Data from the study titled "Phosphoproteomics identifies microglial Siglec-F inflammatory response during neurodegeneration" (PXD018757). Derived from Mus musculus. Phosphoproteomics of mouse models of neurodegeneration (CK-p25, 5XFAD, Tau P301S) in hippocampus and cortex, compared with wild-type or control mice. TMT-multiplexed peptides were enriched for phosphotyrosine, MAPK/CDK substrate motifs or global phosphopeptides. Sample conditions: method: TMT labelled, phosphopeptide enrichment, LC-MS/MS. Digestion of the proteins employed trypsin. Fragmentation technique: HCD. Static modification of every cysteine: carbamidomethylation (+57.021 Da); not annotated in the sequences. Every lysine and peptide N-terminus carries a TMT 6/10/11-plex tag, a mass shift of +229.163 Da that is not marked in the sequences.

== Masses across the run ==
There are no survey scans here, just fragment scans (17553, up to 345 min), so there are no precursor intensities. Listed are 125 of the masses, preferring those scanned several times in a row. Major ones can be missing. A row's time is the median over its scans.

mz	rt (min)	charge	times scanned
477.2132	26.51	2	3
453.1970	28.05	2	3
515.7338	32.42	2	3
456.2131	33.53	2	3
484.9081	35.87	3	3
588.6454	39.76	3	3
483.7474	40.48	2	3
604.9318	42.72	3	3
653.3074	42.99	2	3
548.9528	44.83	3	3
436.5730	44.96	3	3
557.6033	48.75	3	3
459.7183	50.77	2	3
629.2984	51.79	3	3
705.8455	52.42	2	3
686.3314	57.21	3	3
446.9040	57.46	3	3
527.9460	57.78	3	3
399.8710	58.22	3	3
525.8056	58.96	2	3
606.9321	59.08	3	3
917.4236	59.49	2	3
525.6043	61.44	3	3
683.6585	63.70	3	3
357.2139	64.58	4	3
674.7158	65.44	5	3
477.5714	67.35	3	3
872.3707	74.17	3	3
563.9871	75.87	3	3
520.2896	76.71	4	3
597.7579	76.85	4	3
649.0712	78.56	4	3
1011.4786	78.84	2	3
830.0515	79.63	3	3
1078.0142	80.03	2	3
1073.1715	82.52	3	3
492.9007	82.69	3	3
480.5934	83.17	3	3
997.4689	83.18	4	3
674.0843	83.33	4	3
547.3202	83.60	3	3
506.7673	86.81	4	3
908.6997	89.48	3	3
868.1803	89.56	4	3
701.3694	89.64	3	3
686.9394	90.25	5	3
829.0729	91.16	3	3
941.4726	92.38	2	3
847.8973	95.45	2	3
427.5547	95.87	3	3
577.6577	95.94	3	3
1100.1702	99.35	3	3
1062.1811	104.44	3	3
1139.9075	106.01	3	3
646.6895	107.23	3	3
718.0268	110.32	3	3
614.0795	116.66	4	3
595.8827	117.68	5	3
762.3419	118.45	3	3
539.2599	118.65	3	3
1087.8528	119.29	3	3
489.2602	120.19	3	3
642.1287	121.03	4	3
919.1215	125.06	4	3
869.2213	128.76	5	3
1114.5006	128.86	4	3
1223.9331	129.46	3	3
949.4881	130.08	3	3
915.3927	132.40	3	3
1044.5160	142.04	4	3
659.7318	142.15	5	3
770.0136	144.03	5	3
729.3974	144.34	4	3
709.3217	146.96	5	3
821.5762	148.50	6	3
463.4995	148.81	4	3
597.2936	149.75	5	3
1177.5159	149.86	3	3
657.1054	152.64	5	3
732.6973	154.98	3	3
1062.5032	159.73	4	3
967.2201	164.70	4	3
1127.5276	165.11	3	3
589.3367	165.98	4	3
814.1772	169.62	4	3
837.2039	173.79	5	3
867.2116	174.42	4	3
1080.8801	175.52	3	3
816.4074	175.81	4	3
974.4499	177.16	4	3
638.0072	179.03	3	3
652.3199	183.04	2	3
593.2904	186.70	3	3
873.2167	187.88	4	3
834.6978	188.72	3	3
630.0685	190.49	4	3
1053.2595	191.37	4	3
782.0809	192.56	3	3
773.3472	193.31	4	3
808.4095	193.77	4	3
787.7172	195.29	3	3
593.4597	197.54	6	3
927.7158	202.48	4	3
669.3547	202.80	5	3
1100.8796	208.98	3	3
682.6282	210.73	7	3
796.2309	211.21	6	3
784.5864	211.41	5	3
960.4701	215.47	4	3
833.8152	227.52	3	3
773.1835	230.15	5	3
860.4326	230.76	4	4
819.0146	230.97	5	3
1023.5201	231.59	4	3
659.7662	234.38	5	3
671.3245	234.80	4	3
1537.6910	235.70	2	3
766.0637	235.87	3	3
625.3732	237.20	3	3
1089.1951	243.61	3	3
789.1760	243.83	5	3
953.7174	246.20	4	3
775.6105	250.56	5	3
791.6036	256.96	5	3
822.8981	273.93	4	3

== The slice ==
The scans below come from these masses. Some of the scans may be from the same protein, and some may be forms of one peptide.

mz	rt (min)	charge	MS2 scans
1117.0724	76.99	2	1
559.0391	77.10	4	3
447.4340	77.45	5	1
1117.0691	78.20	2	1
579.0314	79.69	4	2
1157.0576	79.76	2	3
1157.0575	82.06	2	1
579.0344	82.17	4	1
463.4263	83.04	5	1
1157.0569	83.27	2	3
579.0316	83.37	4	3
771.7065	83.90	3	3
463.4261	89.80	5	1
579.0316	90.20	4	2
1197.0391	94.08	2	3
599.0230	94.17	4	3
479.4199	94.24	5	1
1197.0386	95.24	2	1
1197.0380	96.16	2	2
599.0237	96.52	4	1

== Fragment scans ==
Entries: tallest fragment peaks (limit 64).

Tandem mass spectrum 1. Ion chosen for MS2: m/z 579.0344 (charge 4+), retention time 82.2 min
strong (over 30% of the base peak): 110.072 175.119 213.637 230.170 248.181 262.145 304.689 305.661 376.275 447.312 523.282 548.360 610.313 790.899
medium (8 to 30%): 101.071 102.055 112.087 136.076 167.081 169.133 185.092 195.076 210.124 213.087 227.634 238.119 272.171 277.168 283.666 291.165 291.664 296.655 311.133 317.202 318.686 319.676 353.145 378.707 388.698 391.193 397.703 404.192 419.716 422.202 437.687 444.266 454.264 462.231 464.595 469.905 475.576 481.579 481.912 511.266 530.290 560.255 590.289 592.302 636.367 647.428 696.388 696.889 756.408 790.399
Proposed peptide: SHS[+79.9663]SPSLNPDAS[+79.9663]PVTAK (confidence 0.95)
From: PH and SEC7 domain-containing protein 3 (Psd3, Q2PFD7)
Peak assignments: 110.07 = immonium H; 227.63 = b2^2; 230.17 = tag ion; 262.15 = b3-H3PO4^2; 305.66 = b4-H3PO4^2; 311.13 = b3^2; 317.20 = b1; 376.28 = y1; 397.70 = b6-H3PO4^2; 437.69 = b6-H2O^2; 447.31 = y2; 454.26 = b2; 511.27 = b8-H3PO4^2; 523.28 = b3-H3PO4; 548.36 = y3; 560.26 = b8^2; 610.31 = b4-H3PO4; 647.43 = y4

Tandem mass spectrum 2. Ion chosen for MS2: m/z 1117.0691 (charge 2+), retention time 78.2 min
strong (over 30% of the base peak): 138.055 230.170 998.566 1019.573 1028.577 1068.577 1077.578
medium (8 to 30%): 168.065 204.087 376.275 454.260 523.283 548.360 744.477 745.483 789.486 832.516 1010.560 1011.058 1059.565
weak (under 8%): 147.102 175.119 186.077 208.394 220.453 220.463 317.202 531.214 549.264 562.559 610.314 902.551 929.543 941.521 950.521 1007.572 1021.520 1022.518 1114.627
Proposed peptide: SHSS[+79.9663]PSLNPDASPVTAK (confidence 0.50) / SHS[+79.9663]SPSLNPDASPVTAK (confidence 0.35) / SHSSPS[+79.9663]LNPDASPVTAK (confidence 0.05)
From: PH and SEC7 domain-containing protein 3 (Psd3, Q2PFD7)
Peak assignments (best match): 230.17 = tag ion; 317.20 = b1; 376.28 = y1; 454.26 = b2; 523.28 = b3-H2O; 548.36 = y3; 610.31 = b4-H3PO4; 744.48 = y5; 902.55 = y7; 1021.52 = b8-H3PO4; 1022.52 = b8-H3PO4+i; 1114.63 = y9

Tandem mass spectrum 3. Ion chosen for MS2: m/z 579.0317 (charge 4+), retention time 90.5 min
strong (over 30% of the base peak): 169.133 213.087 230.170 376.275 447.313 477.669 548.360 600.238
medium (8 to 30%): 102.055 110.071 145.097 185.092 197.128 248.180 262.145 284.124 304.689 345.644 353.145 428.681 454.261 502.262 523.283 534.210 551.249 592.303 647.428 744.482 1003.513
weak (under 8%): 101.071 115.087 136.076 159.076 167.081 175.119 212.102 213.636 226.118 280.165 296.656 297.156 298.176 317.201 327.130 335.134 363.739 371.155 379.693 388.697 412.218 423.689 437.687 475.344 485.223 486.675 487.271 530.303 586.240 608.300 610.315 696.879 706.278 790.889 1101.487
Same precursor as scan 1, but 8 min later. A modification may sit on another residue here, which would move the fragments between the two sites. Recurring here: that scan's b1, b2, y1, y2, y3 and y4.
Proposed peptide: SHS[+79.9663]S[+79.9663]PSLNPDASPVTAK (confidence 0.75) / SHS[+79.9663]SPS[+79.9663]LNPDASPVTAK (confidence 0.15) / SHSS[+79.9663]PS[+79.9663]LNPDASPVTAK (confidence 0.05)
From: PH and SEC7 domain-containing protein 3 (Psd3, Q2PFD7)
Peak assignments (best match): 110.07 = immonium H; 159.08 = internal AS; 167.08 = internal PS-H2O; 169.13 = internal PV-CO; 185.09 = internal PS; 197.13 = internal PV; 212.10 = internal NP; 213.09 = internal PD; 230.17 = tag ion; 262.15 = b3-H3PO4^2; 280.17 = internal PSL-H2O; 284.12 = internal PDA; 298.18 = internal PSL; 317.20 = b1; 327.13 = internal NPD; 345.64 = b4-H3PO4^2; 363.74 = y5-H2O^2; 371.16 = internal PDAS; 376.28 = y1; 412.22 = internal PSLN; 437.69 = b6-H3PO4^2; 447.31 = y2; 454.26 = b2; 477.67 = b6-H2O^2; 486.68 = b6^2; 523.28 = b3-H3PO4; 534.21 = b7-H2O^2; 548.36 = y3; 551.25 = b8-H3PO4^2; 600.24 = b8^2; 647.43 = y4; 706.28 = b10^2; 744.48 = y5; 1101.49 = b8-H3PO4

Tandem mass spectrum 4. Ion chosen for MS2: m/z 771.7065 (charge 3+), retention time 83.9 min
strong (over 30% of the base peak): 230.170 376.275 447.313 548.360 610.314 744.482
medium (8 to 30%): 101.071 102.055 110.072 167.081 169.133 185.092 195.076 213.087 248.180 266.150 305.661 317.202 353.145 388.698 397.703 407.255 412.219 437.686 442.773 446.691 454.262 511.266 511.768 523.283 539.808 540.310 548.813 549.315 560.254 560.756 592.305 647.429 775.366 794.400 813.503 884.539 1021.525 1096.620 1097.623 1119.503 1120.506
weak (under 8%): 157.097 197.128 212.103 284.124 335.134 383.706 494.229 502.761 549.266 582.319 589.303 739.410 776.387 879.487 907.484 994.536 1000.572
Proposed peptide: SHSS[+79.9663]PSLNPDAS[+79.9663]PVTAK (confidence 0.50) / SHS[+79.9663]SPSLNPDAS[+79.9663]PVTAK (confidence 0.50)
From: PH and SEC7 domain-containing protein 3 (Psd3, Q2PFD7)
Peak assignments (best match): 110.07 = immonium H; 157.10 = internal PS-CO; 167.08 = internal PS-H2O; 169.13 = internal PV-CO; 185.09 = internal PS; 197.13 = internal PV; 212.10 = internal NP; 213.09 = internal PD; 230.17 = tag ion; 284.12 = internal PDA; 305.66 = b4-H3PO4^2; 317.20 = b1; 376.28 = y1; 397.70 = b6-H3PO4^2; 407.26 = y6-H3PO4^2; 412.22 = internal PSLN; 437.69 = b6-H2O^2; 442.77 = y7-H3PO4^2; 446.69 = b6^2; 447.31 = y2; 454.26 = b2; 494.23 = b7-H2O^2; 511.27 = b8-H3PO4^2; 523.28 = b3-H2O; 548.36 = y3; 548.81 = y9-H3PO4^2; 560.25 = b8^2; 560.76 = b8^2+i; 610.31 = b4-H3PO4; 647.43 = y4; 744.48 = y5; 794.40 = b6-H3PO4; 813.50 = y6-H3PO4; 884.54 = y7-H3PO4; 907.48 = b7-H3PO4; 1021.53 = b8-H3PO4; 1096.62 = y9-H3PO4; 1097.62 = y9-H3PO4+i; 1119.50 = b8; 1120.51 = b8+i

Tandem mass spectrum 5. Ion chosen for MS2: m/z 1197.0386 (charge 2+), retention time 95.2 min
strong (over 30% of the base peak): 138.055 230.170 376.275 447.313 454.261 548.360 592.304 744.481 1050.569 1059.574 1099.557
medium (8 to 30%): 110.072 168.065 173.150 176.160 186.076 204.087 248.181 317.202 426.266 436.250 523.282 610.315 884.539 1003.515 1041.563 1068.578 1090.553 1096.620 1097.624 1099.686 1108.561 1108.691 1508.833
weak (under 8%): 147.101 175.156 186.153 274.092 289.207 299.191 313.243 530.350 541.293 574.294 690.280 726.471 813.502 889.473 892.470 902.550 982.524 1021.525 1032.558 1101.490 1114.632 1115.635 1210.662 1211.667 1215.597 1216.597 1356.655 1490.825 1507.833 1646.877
Against scan 1, the neutral mass is about 79.95 Da heavier. Shared peaks include scan 1's b1, b2, y1, y2 and y3.
Proposed peptide: SHSS[+79.9663]PS[+79.9663]LNPDAS[+79.9663]PVTAK (confidence 0.90) / SHS[+79.9663]S[+79.9663]PSLNPDAS[+79.9663]PVTAK (confidence 0.05)
From: PH and SEC7 domain-containing protein 3 (Psd3, Q2PFD7)
Peak assignments (best match): 110.07 = immonium H; 230.17 = tag ion; 289.21 = a1; 317.20 = b1; 376.28 = y1; 426.27 = a2; 436.25 = b2-H2O; 447.31 = y2; 454.26 = b2; 523.28 = b3-H2O; 530.35 = y3-H2O; 541.29 = b3; 548.36 = y3; 610.32 = b4-H3PO4; 690.28 = b4-H2O; 726.47 = y5-H2O; 744.48 = y5; 813.50 = y6-H3PO4; 884.54 = y7-H3PO4; 982.52 = y7; 1096.62 = y9-H3PO4; 1097.62 = y9-H3PO4+i; 1101.49 = b8-H3PO4; 1210.66 = y10-H3PO4; 1211.67 = y10-H3PO4+i

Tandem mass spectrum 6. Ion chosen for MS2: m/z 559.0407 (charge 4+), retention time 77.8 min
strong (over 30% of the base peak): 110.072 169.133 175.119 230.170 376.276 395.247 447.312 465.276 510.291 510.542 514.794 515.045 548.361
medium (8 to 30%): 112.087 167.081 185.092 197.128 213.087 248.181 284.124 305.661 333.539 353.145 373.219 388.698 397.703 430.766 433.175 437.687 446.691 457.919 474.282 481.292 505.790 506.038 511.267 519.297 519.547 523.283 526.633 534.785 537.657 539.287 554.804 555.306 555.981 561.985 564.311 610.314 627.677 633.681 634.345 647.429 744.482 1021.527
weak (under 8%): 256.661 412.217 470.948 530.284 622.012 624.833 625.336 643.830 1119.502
Proposed peptide: SHSS[+79.9663]PSLNPDASPVTAK (confidence 0.40) / SHS[+79.9663]SPSLNPDASPVTAK (confidence 0.30) / S[+79.9663]HSSPSLNPDASPVTAK (confidence 0.25)
From: PH and SEC7 domain-containing protein 3 (Psd3, Q2PFD7)
Peak assignments (best match): 110.07 = immonium H; 230.17 = tag ion; 284.12 = internal PDA; 305.66 = b4-H3PO4^2; 376.28 = y1; 397.70 = b6-H3PO4^2; 412.22 = internal PSLN; 437.69 = b6-H2O^2; 446.69 = b6^2; 447.31 = y2; 511.27 = b8-H3PO4^2; 523.28 = b3-H2O; 548.36 = y3; 610.31 = b4-H3PO4; 647.43 = y4; 744.48 = y5; 1021.53 = b8-H3PO4; 1119.50 = b8

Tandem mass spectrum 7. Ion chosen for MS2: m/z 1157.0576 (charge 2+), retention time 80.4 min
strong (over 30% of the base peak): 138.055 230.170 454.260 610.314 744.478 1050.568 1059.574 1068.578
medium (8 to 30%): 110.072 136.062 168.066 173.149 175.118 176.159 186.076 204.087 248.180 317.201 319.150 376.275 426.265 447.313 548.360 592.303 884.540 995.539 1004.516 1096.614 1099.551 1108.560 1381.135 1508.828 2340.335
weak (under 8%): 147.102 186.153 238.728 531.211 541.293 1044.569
The same neutral mass as scan 1, in a different charge state, but 2 min earlier. A modification may sit on another residue here, which would move the fragments between the two sites. The peaks in common include scan 1's b1, b2, y1, y2 and y3.
Proposed peptide: SHSS[+79.9663]PSLNPDAS[+79.9663]PVTAK (confidence 0.85) / SHSSPS[+79.9663]LNPDAS[+79.9663]PVTAK (confidence 0.10)
From: PH and SEC7 domain-containing protein 3 (Psd3, Q2PFD7)
Peak assignments (best match): 110.07 = immonium H; 230.17 = tag ion; 317.20 = b1; 376.28 = y1; 426.27 = a2; 447.31 = y2; 454.26 = b2; 541.29 = b3; 548.36 = y3; 610.31 = b4-H3PO4; 744.48 = y5; 884.54 = y7-H3PO4; 1096.61 = y9-H3PO4

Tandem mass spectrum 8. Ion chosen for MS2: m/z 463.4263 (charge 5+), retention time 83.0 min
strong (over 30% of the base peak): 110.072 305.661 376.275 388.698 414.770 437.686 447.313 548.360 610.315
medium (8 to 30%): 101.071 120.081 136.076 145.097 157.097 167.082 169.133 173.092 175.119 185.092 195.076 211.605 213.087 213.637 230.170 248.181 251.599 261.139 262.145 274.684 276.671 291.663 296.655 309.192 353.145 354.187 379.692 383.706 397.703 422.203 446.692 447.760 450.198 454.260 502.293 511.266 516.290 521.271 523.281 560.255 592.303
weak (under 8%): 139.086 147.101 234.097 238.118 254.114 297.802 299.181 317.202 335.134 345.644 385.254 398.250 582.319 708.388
The same neutral mass as scan 7, in a different charge state, but 3 min later. A modification may sit on another residue here, which would move the fragments between the two sites. Recurring here: scan 7's b1, b2, y1, y2 and y3.
Proposed peptide: SHS[+79.9663]SPSLNPDAS[+79.9663]PVTAK (confidence 0.85) / SHSS[+79.9663]PSLNPDAS[+79.9663]PVTAK (confidence 0.15)
From: PH and SEC7 domain-containing protein 3 (Psd3, Q2PFD7)
Peak assignments (best match): 110.07 = immonium H; 145.10 = internal TA-CO; 157.10 = internal SP-CO; 167.08 = internal SP-H2O; 173.09 = internal TA; 185.09 = internal SP; 213.09 = internal PD; 230.17 = tag ion; 262.15 = b3-H3PO4^2; 274.68 = y3^2; 305.66 = b4-H3PO4^2; 317.20 = b1; 345.64 = b4-H2O^2; 354.19 = b5-H3PO4^2; 376.28 = y1; 397.70 = b6-H3PO4^2; 437.69 = b6-H2O^2; 446.69 = b6^2; 447.31 = y2; 454.26 = b2; 511.27 = b8-H3PO4^2; 523.28 = b3-H3PO4; 548.36 = y3; 560.26 = b8^2; 610.32 = b4-H3PO4

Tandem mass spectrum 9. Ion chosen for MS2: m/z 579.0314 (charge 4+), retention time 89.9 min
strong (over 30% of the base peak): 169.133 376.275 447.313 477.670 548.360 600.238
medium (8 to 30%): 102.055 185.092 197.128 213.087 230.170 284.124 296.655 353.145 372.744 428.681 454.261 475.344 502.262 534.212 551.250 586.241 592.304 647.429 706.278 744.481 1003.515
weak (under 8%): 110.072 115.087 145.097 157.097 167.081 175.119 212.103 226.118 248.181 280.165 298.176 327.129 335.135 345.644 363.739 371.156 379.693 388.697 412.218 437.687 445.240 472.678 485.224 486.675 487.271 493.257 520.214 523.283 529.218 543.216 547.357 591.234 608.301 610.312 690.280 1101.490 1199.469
The same neutral mass as scan 8, at another charge, but 7 min later. A modification may sit on another residue here, which would move the fragments between the two sites. The peaks in common include that scan's b2, y1, y2 and y3.
Proposed peptide: SHS[+79.9663]S[+79.9663]PSLNPDASPVTAK (confidence 0.90) / SHSS[+79.9663]PS[+79.9663]LNPDASPVTAK (confidence 0.05)
From: PH and SEC7 domain-containing protein 3 (Psd3, Q2PFD7)
Peak assignments (best match): 110.07 = immonium H; 157.10 = internal PS-CO; 167.08 = internal PS-H2O; 169.13 = internal PV-CO; 185.09 = internal PS; 197.13 = internal PV; 212.10 = internal NP; 213.09 = internal PD; 230.17 = tag ion; 280.17 = internal PSL-H2O; 284.12 = internal PDA; 298.18 = internal PSL; 327.13 = internal NPD; 345.64 = b4-H3PO4^2; 363.74 = y5-H2O^2; 371.16 = internal PDAS; 372.74 = y5^2; 376.28 = y1; 412.22 = internal PSLN; 437.69 = b6-H3PO4^2; 447.31 = y2; 454.26 = b2; 477.67 = b6-H2O^2; 486.68 = b6^2; 523.28 = b3-H3PO4; 534.21 = b7-H2O^2; 543.22 = b7^2; 548.36 = y3; 551.25 = b8-H3PO4^2; 591.23 = b8-H2O^2; 600.24 = b8^2; 647.43 = y4; 690.28 = b4-H3PO4; 706.28 = b10^2; 744.48 = y5; 1101.49 = b8-H3PO4; 1199.47 = b8

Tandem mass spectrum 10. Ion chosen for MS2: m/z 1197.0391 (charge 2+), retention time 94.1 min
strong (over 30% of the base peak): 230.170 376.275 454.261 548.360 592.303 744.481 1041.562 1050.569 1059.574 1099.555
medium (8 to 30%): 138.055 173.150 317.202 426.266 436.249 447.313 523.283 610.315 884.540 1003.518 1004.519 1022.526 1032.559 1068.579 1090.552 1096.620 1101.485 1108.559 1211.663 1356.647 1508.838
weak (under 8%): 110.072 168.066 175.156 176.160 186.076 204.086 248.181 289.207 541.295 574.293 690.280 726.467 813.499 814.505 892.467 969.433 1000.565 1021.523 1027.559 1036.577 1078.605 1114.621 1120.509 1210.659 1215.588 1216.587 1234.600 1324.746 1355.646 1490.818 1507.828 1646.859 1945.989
Same precursor as scan 5. Recurring here: that scan's b1, b2, b3, y1, y2, y3 and y5.
Proposed peptide: SHSS[+79.9663]PS[+79.9663]LNPDAS[+79.9663]PVTAK (confidence 0.90)
From: PH and SEC7 domain-containing protein 3 (Psd3, Q2PFD7)
Peak assignments: 110.07 = immonium H; 230.17 = tag ion; 289.21 = a1; 317.20 = b1; 376.28 = y1; 426.27 = a2; 436.25 = b2-H2O; 447.31 = y2; 454.26 = b2; 523.28 = b3-H2O; 541.30 = b3; 548.36 = y3; 610.32 = b4-H3PO4; 690.28 = b4-H2O; 726.47 = y5-H2O; 744.48 = y5; 813.50 = y6-H3PO4; 884.54 = y7-H3PO4; 1096.62 = y9-H3PO4; 1101.49 = b8-H3PO4; 1210.66 = y10-H3PO4

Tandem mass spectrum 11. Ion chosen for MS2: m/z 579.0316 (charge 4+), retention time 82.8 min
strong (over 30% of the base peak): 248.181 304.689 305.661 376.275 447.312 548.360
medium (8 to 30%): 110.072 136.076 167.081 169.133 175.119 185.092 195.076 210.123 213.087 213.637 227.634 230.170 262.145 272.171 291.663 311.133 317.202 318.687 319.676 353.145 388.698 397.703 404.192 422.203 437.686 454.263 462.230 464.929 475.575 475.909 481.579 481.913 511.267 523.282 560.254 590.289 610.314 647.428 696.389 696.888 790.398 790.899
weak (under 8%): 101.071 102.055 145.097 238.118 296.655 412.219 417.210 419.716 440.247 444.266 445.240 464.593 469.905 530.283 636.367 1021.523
Same precursor as scan 9, but 7 min earlier. A modification may sit on another residue here, which would move the fragments between the two sites. Shared peaks include that scan's b2, y1, y2, y3 and y4.
Proposed peptide: SHS[+79.9663]SPSLNPDAS[+79.9663]PVTAK (confidence 0.90) / SHSS[+79.9663]PSLNPDAS[+79.9663]PVTAK (confidence 0.05)
From: PH and SEC7 domain-containing protein 3 (Psd3, Q2PFD7)
Peak assignments (best match): 110.07 = immonium H; 167.08 = internal SP-H2O; 185.09 = internal SP; 213.09 = internal PD; 227.63 = b2^2; 230.17 = tag ion; 262.15 = b3-H3PO4^2; 305.66 = b4-H3PO4^2; 311.13 = b3^2; 317.20 = b1; 376.28 = y1; 397.70 = b6-H3PO4^2; 412.22 = internal PSLN; 437.69 = b6-H2O^2; 447.31 = y2; 454.26 = b2; 511.27 = b8-H3PO4^2; 523.28 = b3-H3PO4; 548.36 = y3; 560.25 = b8^2; 610.31 = b4-H3PO4; 647.43 = y4; 1021.52 = b8-H3PO4

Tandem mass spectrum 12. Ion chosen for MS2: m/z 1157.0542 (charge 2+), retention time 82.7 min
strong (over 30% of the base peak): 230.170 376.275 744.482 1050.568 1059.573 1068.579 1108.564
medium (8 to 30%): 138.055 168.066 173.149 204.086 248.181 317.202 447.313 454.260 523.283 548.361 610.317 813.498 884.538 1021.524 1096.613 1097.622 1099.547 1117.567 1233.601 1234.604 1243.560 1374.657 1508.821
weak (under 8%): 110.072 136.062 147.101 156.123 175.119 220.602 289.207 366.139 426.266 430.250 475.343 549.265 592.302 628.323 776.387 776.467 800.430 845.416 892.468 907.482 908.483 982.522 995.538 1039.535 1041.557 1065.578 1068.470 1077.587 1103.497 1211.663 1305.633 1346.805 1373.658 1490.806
Same neutral mass as scan 8, at another charge and at about the same time. A modification may sit on another residue here, which would move the fragments between the two sites. Recurring here: that scan's b1, b2, y1, y2 and y3.
Proposed peptide: SHSSPS[+79.9663]LNPDAS[+79.9663]PVTAK (confidence 0.70) / SHSS[+79.9663]PSLNPDAS[+79.9663]PVTAK (confidence 0.15) / SHS[+79.9663]SPSLNPDAS[+79.9663]PVTAK (confidence 0.10)
From: PH and SEC7 domain-containing protein 3 (Psd3, Q2PFD7)
Peak assignments (best match): 110.07 = immonium H; 230.17 = tag ion; 289.21 = a1; 317.20 = b1; 376.28 = y1; 426.27 = a2; 447.31 = y2; 454.26 = b2; 523.28 = b3-H2O; 548.36 = y3; 610.32 = b4-H2O; 628.32 = b4; 744.48 = y5; 813.50 = y6-H3PO4; 884.54 = y7-H3PO4; 907.48 = b7-H3PO4; 908.48 = b7-H3PO4+i; 982.52 = y7; 1021.52 = b8-H3PO4; 1096.61 = y9-H3PO4; 1097.62 = y9-H3PO4+i; 1233.60 = b10-H3PO4

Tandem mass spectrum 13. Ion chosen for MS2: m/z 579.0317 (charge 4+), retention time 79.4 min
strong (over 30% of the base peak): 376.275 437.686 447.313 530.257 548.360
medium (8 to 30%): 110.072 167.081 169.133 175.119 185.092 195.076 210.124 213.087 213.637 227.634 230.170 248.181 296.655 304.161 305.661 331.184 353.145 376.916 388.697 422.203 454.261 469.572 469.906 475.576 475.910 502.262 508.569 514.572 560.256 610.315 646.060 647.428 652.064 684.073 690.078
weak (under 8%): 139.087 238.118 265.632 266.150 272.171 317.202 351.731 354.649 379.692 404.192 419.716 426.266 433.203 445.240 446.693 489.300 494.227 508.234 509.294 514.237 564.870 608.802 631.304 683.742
Proposed peptide: SHSS[+79.9663]PS[+79.9663]LNPDASPVTAK (confidence 0.40) / SHSS[+79.9663]PSLNPDAS[+79.9663]PVTAK (confidence 0.35) / SHS[+79.9663]SPS[+79.9663]LNPDASPVTAK (confidence 0.10) / SHS[+79.9663]SPSLNPDAS[+79.9663]PVTAK (confidence 0.10)
From: PH and SEC7 domain-containing protein 3 (Psd3, Q2PFD7)
Peak assignments (best match): 110.07 = immonium H; 227.63 = b2^2; 230.17 = tag ion; 305.66 = b4-H3PO4^2; 317.20 = b1; 354.65 = b4^2; 376.28 = y1; 426.27 = a2; 437.69 = b6-H3PO4^2; 447.31 = y2; 454.26 = b2; 494.23 = b7-H3PO4^2; 509.29 = y8^2; 548.36 = y3; 610.32 = b4-H3PO4; 647.43 = y4

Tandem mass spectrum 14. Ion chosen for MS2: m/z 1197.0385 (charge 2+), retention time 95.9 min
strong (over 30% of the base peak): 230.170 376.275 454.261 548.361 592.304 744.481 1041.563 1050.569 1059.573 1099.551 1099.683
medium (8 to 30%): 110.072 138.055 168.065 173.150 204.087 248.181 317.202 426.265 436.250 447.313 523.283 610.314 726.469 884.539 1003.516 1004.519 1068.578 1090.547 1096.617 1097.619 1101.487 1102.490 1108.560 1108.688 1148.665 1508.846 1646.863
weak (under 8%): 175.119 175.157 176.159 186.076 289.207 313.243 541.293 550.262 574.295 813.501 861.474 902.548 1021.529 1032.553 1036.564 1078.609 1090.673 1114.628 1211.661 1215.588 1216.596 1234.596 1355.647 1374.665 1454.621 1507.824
Same precursor as scan 5. Recurring here: scan 5's b1, b2, b3, y1, y2, y3 and y5.
Proposed peptide: SHSS[+79.9663]PS[+79.9663]LNPDAS[+79.9663]PVTAK (confidence 0.95)
From: PH and SEC7 domain-containing protein 3 (Psd3, Q2PFD7)
Peak assignments: 110.07 = immonium H; 230.17 = tag ion; 289.21 = a1; 317.20 = b1; 376.28 = y1; 426.27 = a2; 436.25 = b2-H2O; 447.31 = y2; 454.26 = b2; 523.28 = b3-H2O; 541.29 = b3; 548.36 = y3; 610.31 = b4-H3PO4; 726.47 = y5-H2O; 744.48 = y5; 813.50 = y6-H3PO4; 884.54 = y7-H3PO4; 1096.62 = y9-H3PO4; 1097.62 = y9-H3PO4+i; 1101.49 = b8-H3PO4; 1102.49 = b8-H3PO4+i

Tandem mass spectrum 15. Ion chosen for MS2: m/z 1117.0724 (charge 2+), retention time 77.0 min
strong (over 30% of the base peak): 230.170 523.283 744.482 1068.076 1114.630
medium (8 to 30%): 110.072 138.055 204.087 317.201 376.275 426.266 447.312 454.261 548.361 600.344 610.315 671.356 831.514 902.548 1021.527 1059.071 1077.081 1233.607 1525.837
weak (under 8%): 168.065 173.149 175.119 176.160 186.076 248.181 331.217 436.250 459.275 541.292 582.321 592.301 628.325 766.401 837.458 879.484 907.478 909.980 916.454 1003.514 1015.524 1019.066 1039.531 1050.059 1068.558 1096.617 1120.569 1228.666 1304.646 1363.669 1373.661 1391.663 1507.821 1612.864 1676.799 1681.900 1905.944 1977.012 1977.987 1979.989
Compared with scan 8, the neutral mass is about 79.96 Da lighter. Recurring here: that scan's b1, b2, y1, y2 and y3.
Proposed peptide: SHSS[+79.9663]PSLNPDASPVTAK (confidence 0.65) / SHSSPS[+79.9663]LNPDASPVTAK (confidence 0.35)
From: PH and SEC7 domain-containing protein 3 (Psd3, Q2PFD7)
Peak assignments (best match): 110.07 = immonium H; 230.17 = tag ion; 317.20 = b1; 376.28 = y1; 426.27 = a2; 436.25 = b2-H2O; 447.31 = y2; 454.26 = b2; 523.28 = b3-H2O; 541.29 = b3; 548.36 = y3; 610.32 = b4-H3PO4; 744.48 = y5; 831.51 = y6; 902.55 = y7; 907.48 = b7-H3PO4; 909.98 = y16-H3PO4^2; 1021.53 = b8-H3PO4; 1068.08 = precursor-H3PO4^2; 1096.62 = y9-H2O; 1114.63 = y9; 1228.67 = y10; 1233.61 = b10-H3PO4; 1304.65 = b11-H3PO4; 1391.66 = b12-H3PO4; 1507.82 = y13-H2O; 1525.84 = y13; 1681.90 = y15-H3PO4

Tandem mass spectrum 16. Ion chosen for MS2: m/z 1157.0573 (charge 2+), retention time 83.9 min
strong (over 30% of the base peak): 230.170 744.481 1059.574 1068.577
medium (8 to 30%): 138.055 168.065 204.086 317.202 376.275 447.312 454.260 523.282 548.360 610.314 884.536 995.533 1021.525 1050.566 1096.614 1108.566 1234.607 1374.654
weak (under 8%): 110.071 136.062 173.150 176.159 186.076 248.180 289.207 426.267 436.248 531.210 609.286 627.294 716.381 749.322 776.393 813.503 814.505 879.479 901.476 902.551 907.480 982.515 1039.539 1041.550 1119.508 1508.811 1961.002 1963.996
The same precursor as scan 7, but 3 min later. Shared peaks include that scan's b1, b2, y1, y2, y3 and y5.
Proposed peptide: SHSS[+79.9663]PSLNPDAS[+79.9663]PVTAK (confidence 0.55) / SHS[+79.9663]SPSLNPDAS[+79.9663]PVTAK (confidence 0.35) / SHSSPS[+79.9663]LNPDAS[+79.9663]PVTAK (confidence 0.10)
From: PH and SEC7 domain-containing protein 3 (Psd3, Q2PFD7)
Peak assignments (best match): 110.07 = immonium H; 230.17 = tag ion; 289.21 = a1; 317.20 = b1; 376.28 = y1; 426.27 = a2; 436.25 = b2-H2O; 447.31 = y2; 454.26 = b2; 523.28 = b3-H2O; 548.36 = y3; 610.31 = b4-H3PO4; 744.48 = y5; 813.50 = y6-H3PO4; 884.54 = y7-H3PO4; 907.48 = b7-H3PO4; 982.52 = y7; 1021.53 = b8-H3PO4; 1096.61 = y9-H3PO4; 1119.51 = b8

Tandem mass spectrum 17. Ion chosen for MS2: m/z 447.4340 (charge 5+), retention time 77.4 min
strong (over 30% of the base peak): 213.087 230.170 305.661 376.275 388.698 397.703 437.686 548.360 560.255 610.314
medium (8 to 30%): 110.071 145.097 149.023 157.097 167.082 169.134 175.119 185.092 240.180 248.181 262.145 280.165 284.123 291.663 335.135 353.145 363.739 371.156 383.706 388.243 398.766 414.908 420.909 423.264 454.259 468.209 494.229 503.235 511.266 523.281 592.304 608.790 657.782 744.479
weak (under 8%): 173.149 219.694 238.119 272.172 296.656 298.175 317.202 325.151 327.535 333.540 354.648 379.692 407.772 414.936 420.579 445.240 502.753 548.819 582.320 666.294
Against scan 8, the neutral mass is about 79.96 Da lighter. The peaks in common include that scan's b1, b2, b8^2, y1 and y3.
Proposed peptide: SHS[+79.9663]SPSLNPDASPVTAK (confidence 0.80) / SHSS[+79.9663]PSLNPDASPVTAK (confidence 0.20)
From: PH and SEC7 domain-containing protein 3 (Psd3, Q2PFD7)
Peak assignments (best match): 110.07 = immonium H; 157.10 = internal SP-CO; 167.08 = internal SP-H2O; 185.09 = internal SP; 213.09 = internal PD; 230.17 = tag ion; 262.15 = b3-H3PO4^2; 280.17 = internal PSL-H2O; 284.12 = internal PDA; 298.18 = internal PSL; 305.66 = b4-H3PO4^2; 317.20 = b1; 354.65 = b4^2; 363.74 = y5-H2O^2; 371.16 = internal PDAS; 376.28 = y1; 397.70 = b6-H3PO4^2; 437.69 = b6-H2O^2; 454.26 = b2; 468.21 = internal PDASP; 494.23 = b7-H2O^2; 503.24 = b7^2; 511.27 = b8-H3PO4^2; 523.28 = b3-H3PO4; 548.36 = y3; 548.82 = y9-H2O^2; 560.26 = b8^2; 610.31 = b4-H3PO4; 657.78 = b10-NH3^2; 666.29 = b10^2; 744.48 = y5

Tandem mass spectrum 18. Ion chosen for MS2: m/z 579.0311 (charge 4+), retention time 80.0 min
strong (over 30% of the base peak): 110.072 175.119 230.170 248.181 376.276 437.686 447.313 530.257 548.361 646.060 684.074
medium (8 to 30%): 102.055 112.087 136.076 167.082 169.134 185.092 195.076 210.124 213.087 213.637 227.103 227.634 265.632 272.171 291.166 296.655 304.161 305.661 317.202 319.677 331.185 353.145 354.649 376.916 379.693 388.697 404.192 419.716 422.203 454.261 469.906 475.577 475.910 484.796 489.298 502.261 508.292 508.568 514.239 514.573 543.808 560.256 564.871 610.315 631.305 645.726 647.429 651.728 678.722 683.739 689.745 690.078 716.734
Proposed peptide: SHSS[+79.9663]PSLNPDAS[+79.9663]PVTAK (confidence 0.40) / SHSS[+79.9663]PS[+79.9663]LNPDASPVTAK (confidence 0.35) / SHS[+79.9663]SPSLNPDAS[+79.9663]PVTAK (confidence 0.10) / SHS[+79.9663]SPS[+79.9663]LNPDASPVTAK (confidence 0.10)
From: PH and SEC7 domain-containing protein 3 (Psd3, Q2PFD7)
Peak assignments (best match): 110.07 = immonium H; 227.63 = b2^2; 230.17 = tag ion; 305.66 = b4-H3PO4^2; 317.20 = b1; 354.65 = b4^2; 376.28 = y1; 437.69 = b6-H2O^2; 447.31 = y2; 454.26 = b2; 548.36 = y3; 560.26 = b8^2; 610.32 = b4-H3PO4; 647.43 = y4

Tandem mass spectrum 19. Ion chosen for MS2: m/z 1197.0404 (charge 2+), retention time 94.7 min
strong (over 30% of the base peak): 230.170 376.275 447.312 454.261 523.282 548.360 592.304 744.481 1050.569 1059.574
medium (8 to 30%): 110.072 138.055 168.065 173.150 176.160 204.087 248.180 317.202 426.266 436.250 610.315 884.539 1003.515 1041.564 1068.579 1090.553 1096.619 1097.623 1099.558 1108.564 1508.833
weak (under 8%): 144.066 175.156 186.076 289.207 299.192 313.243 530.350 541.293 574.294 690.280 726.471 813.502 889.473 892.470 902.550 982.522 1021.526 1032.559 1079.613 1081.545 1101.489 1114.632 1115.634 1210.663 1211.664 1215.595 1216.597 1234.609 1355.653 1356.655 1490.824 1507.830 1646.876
Same precursor as scan 10. Shared peaks include that scan's b1, b2, b3, y1, y2, y3 and y5.
Proposed peptide: SHSS[+79.9663]PS[+79.9663]LNPDAS[+79.9663]PVTAK (confidence 0.90) / SHS[+79.9663]S[+79.9663]PSLNPDAS[+79.9663]PVTAK (confidence 0.05)
From: PH and SEC7 domain-containing protein 3 (Psd3, Q2PFD7)
Peak assignments (best match): 110.07 = immonium H; 230.17 = tag ion; 289.21 = a1; 317.20 = b1; 376.28 = y1; 426.27 = a2; 436.25 = b2-H2O; 447.31 = y2; 454.26 = b2; 523.28 = b3-H2O; 530.35 = y3-H2O; 541.29 = b3; 548.36 = y3; 610.32 = b4-H3PO4; 690.28 = b4-H2O; 726.47 = y5-H2O; 744.48 = y5; 813.50 = y6-H3PO4; 884.54 = y7-H3PO4; 982.52 = y7; 1096.62 = y9-H3PO4; 1097.62 = y9-H3PO4+i; 1101.49 = b8-H3PO4; 1210.66 = y10-H3PO4; 1211.66 = y10-H3PO4+i

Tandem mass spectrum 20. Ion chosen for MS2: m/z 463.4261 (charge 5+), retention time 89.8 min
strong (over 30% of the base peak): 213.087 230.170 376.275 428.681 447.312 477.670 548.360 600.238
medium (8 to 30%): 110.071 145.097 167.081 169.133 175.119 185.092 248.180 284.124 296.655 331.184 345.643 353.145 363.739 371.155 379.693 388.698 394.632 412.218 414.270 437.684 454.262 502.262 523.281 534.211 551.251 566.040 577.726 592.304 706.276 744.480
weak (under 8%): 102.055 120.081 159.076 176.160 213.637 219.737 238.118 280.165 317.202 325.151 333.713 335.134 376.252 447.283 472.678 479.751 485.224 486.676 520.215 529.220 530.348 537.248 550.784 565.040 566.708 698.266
Same precursor as scan 8, but 7 min later. A modification may sit on another residue here, which would move the fragments between the two sites. Shared peaks include scan 8's b1, b2, y1, y2 and y3.
Proposed peptide: SHS[+79.9663]S[+79.9663]PSLNPDASPVTAK (confidence 0.98)
From: PH and SEC7 domain-containing protein 3 (Psd3, Q2PFD7)
Peak assignments: 110.07 = immonium H; 159.08 = internal AS; 167.08 = internal PS-H2O; 185.09 = internal PS; 213.09 = internal PD; 230.17 = tag ion; 284.12 = internal PDA; 317.20 = b1; 345.64 = b4-H3PO4^2; 363.74 = y5-H2O^2; 371.16 = internal PDAS; 376.28 = y1; 394.63 = b4^2; 412.22 = internal PSLN; 437.68 = b6-H3PO4^2; 447.31 = y2; 454.26 = b2; 477.67 = b6-H2O^2; 486.68 = b6^2; 523.28 = b3-H3PO4; 530.35 = y3-H2O; 534.21 = b7-H2O^2; 548.36 = y3; 551.25 = b8-H3PO4^2; 600.24 = b8^2; 706.28 = b10^2; 744.48 = y5

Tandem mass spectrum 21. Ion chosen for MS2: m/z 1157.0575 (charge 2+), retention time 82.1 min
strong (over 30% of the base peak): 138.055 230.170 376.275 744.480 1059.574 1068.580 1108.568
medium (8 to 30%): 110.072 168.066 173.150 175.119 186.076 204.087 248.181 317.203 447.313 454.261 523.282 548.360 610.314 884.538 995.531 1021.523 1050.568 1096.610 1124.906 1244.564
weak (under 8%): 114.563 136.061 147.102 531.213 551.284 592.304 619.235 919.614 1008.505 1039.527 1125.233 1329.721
The same precursor as scan 7, but 2 min later. Shared peaks include scan 7's b1, b2, y1, y2, y3 and y5.
Proposed peptide: SHSS[+79.9663]PSLNPDAS[+79.9663]PVTAK (confidence 0.50) / SHS[+79.9663]SPSLNPDAS[+79.9663]PVTAK (confidence 0.35) / SHSSPS[+79.9663]LNPDAS[+79.9663]PVTAK (confidence 0.10)
From: PH and SEC7 domain-containing protein 3 (Psd3, Q2PFD7)
Peak assignments (best match): 110.07 = immonium H; 230.17 = tag ion; 317.20 = b1; 376.28 = y1; 447.31 = y2; 454.26 = b2; 523.28 = b3-H2O; 548.36 = y3; 610.31 = b4-H3PO4; 744.48 = y5; 884.54 = y7-H3PO4; 1021.52 = b8-H3PO4; 1096.61 = y9-H3PO4

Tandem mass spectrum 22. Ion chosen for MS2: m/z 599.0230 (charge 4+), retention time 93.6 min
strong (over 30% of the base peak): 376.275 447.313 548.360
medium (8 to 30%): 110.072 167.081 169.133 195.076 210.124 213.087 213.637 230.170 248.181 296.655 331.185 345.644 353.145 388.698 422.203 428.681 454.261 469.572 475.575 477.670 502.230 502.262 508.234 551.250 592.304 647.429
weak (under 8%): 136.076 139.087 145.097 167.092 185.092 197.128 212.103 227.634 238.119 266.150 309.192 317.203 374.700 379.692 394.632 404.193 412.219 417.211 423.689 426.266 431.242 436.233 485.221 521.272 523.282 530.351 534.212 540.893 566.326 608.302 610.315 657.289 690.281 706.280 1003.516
Same neutral mass as scan 5, in a different charge state, but 2 min earlier. A modification may sit on another residue here, which would move the fragments between the two sites. Shared peaks include scan 5's b1, b2, y1, y2 and y3.
Proposed peptide: SHS[+79.9663]S[+79.9663]PSLNPDAS[+79.9663]PVTAK (confidence 0.80) / SHS[+79.9663]S[+79.9663]PS[+79.9663]LNPDASPVTAK (confidence 0.05) / SHSS[+79.9663]PS[+79.9663]LNPDAS[+79.9663]PVTAK (confidence 0.05)
From: PH and SEC7 domain-containing protein 3 (Psd3, Q2PFD7)
Peak assignments (best match): 110.07 = immonium H; 167.08 = internal PS-H2O; 169.13 = internal PV-CO; 185.09 = internal PS; 197.13 = internal PV; 212.10 = internal NP; 213.09 = internal PD; 227.63 = b2^2; 230.17 = tag ion; 317.20 = b1; 345.64 = b4-H3PO4^2; 376.28 = y1; 394.63 = b4^2; 412.22 = internal PSLN; 426.27 = a2; 447.31 = y2; 454.26 = b2; 477.67 = b6-H2O^2; 523.28 = b3-H3PO4; 530.35 = y3-H2O; 534.21 = b7-H2O^2; 548.36 = y3; 551.25 = b8-H3PO4^2; 647.43 = y4; 657.29 = b10-H3PO4^2; 690.28 = b4-H3PO4; 706.28 = b10^2

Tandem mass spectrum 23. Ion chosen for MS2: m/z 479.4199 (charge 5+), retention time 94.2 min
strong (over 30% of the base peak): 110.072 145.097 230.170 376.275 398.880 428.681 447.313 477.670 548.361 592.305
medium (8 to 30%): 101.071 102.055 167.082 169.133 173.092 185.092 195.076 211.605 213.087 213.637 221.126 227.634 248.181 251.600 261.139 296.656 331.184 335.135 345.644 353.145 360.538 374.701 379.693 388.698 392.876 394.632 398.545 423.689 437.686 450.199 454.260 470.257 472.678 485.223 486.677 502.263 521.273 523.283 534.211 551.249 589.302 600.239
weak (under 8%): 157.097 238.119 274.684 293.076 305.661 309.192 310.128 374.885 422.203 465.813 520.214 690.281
Same neutral mass as scan 5, in a different charge state. A modification may sit on another residue here, which would move the fragments between the two sites. Recurring here: scan 5's b2, y1, y2 and y3.
Proposed peptide: SHS[+79.9663]S[+79.9663]PSLNPDAS[+79.9663]PVTAK (confidence 0.90)
From: PH and SEC7 domain-containing protein 3 (Psd3, Q2PFD7)
Peak assignments: 110.07 = immonium H; 145.10 = internal TA-CO; 157.10 = internal PS-CO; 167.08 = internal PS-H2O; 173.09 = internal TA; 185.09 = internal PS; 213.09 = internal PD; 227.63 = b2^2; 230.17 = tag ion; 274.68 = y3^2; 345.64 = b4-H3PO4^2; 376.28 = y1; 394.63 = b4^2; 437.69 = b6-H3PO4^2; 447.31 = y2; 454.26 = b2; 477.67 = b6-H2O^2; 486.68 = b6^2; 523.28 = b3-H3PO4; 534.21 = b7-H2O^2; 548.36 = y3; 551.25 = b8-H3PO4^2; 600.24 = b8^2; 690.28 = b4-H3PO4

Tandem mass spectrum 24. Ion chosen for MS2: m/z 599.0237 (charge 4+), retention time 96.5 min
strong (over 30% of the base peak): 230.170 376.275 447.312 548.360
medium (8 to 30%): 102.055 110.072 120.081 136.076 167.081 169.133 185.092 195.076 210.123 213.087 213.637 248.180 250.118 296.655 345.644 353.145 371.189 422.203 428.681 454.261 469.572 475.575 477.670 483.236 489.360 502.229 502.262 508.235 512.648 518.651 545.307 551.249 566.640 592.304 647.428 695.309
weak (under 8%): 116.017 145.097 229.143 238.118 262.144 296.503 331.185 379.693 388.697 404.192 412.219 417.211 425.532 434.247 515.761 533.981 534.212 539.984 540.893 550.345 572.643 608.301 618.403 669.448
The same neutral mass as scan 19, at another charge, but 2 min later. A modification may sit on another residue here, which would move the fragments between the two sites. Shared peaks include that scan's b2, y1, y2 and y3.
Proposed peptide: SHS[+79.9663]S[+79.9663]PS[+79.9663]LNPDASPVTAK (confidence 0.65) / SHS[+79.9663]S[+79.9663]PSLNPDAS[+79.9663]PVTAK (confidence 0.25)
From: PH and SEC7 domain-containing protein 3 (Psd3, Q2PFD7)
Peak assignments (best match): 110.07 = immonium H; 230.17 = tag ion; 262.14 = b3-H3PO4^2; 345.64 = b4-H3PO4^2; 376.28 = y1; 447.31 = y2; 454.26 = b2; 477.67 = b6-H3PO4^2; 534.21 = b7-H3PO4^2; 548.36 = y3; 647.43 = y4

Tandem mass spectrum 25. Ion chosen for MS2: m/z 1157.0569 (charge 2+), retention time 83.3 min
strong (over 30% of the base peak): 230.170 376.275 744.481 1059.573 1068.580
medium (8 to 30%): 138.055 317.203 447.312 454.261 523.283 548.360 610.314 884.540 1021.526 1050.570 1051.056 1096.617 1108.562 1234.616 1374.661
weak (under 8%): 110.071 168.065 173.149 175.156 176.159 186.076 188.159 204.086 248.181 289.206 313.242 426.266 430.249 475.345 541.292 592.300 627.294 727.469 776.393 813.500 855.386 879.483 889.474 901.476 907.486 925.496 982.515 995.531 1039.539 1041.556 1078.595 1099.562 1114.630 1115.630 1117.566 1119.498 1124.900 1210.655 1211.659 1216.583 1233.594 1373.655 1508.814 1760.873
Same precursor as scan 7, but 3 min later. Shared peaks include that scan's b1, b2, b3, y1, y2, y3 and y5.
Proposed peptide: SHSS[+79.9663]PSLNPDAS[+79.9663]PVTAK (confidence 0.85) / SHSSPS[+79.9663]LNPDAS[+79.9663]PVTAK (confidence 0.10)
From: PH and SEC7 domain-containing protein 3 (Psd3, Q2PFD7)
Peak assignments (best match): 110.07 = immonium H; 230.17 = tag ion; 289.21 = a1; 317.20 = b1; 376.28 = y1; 426.27 = a2; 447.31 = y2; 454.26 = b2; 523.28 = b3-H2O; 541.29 = b3; 548.36 = y3; 610.31 = b4-H3PO4; 744.48 = y5; 813.50 = y6-H3PO4; 884.54 = y7-H3PO4; 907.49 = b7-H3PO4; 982.52 = y7; 1021.53 = b8-H3PO4; 1096.62 = y9-H3PO4; 1119.50 = b8; 1210.66 = y10-H3PO4; 1211.66 = y10-H3PO4+i; 1233.59 = b10-H3PO4

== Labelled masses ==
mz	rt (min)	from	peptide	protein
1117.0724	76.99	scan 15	SHSS[+79.9663]PSLNPDASPVTAK (site uncertain)	Psd3
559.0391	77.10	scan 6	SHSS[+79.9663]PSLNPDASPVTAK (site uncertain)	Psd3
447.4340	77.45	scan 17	SHS[+79.9663]SPSLNPDASPVTAK (site uncertain)	Psd3
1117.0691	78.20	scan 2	SHSS[+79.9663]PSLNPDASPVTAK (site uncertain)	Psd3
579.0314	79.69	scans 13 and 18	SHSS[+79.9663]PSLNPDAS[+79.9663]PVTAK (site uncertain)	Psd3
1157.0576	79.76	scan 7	SHSS[+79.9663]PSLNPDAS[+79.9663]PVTAK (site uncertain)	Psd3
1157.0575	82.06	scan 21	SHSS[+79.9663]PSLNPDAS[+79.9663]PVTAK (site uncertain)	Psd3
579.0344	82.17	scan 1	SHS[+79.9663]SPSLNPDAS[+79.9663]PVTAK	Psd3
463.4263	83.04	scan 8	SHS[+79.9663]SPSLNPDAS[+79.9663]PVTAK (site uncertain)	Psd3
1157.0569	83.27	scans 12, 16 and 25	SHSS[+79.9663]PSLNPDAS[+79.9663]PVTAK (site uncertain)	Psd3
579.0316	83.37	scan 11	SHS[+79.9663]SPSLNPDAS[+79.9663]PVTAK (site uncertain)	Psd3
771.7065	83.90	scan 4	SHSS[+79.9663]PSLNPDAS[+79.9663]PVTAK (site uncertain)	Psd3
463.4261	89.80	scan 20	SHS[+79.9663]S[+79.9663]PSLNPDASPVTAK	Psd3
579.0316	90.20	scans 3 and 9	SHS[+79.9663]S[+79.9663]PSLNPDASPVTAK (site uncertain)	Psd3
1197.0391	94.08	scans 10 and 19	SHSS[+79.9663]PS[+79.9663]LNPDAS[+79.9663]PVTAK	Psd3
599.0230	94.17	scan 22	SHS[+79.9663]S[+79.9663]PSLNPDAS[+79.9663]PVTAK (site uncertain)	Psd3
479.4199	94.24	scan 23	SHS[+79.9663]S[+79.9663]PSLNPDAS[+79.9663]PVTAK	Psd3
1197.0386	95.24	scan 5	SHSS[+79.9663]PS[+79.9663]LNPDAS[+79.9663]PVTAK (site uncertain)	Psd3
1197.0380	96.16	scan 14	SHSS[+79.9663]PS[+79.9663]LNPDAS[+79.9663]PVTAK	Psd3
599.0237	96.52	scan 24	SHS[+79.9663]S[+79.9663]PS[+79.9663]LNPDASPVTAK (site uncertain)	Psd3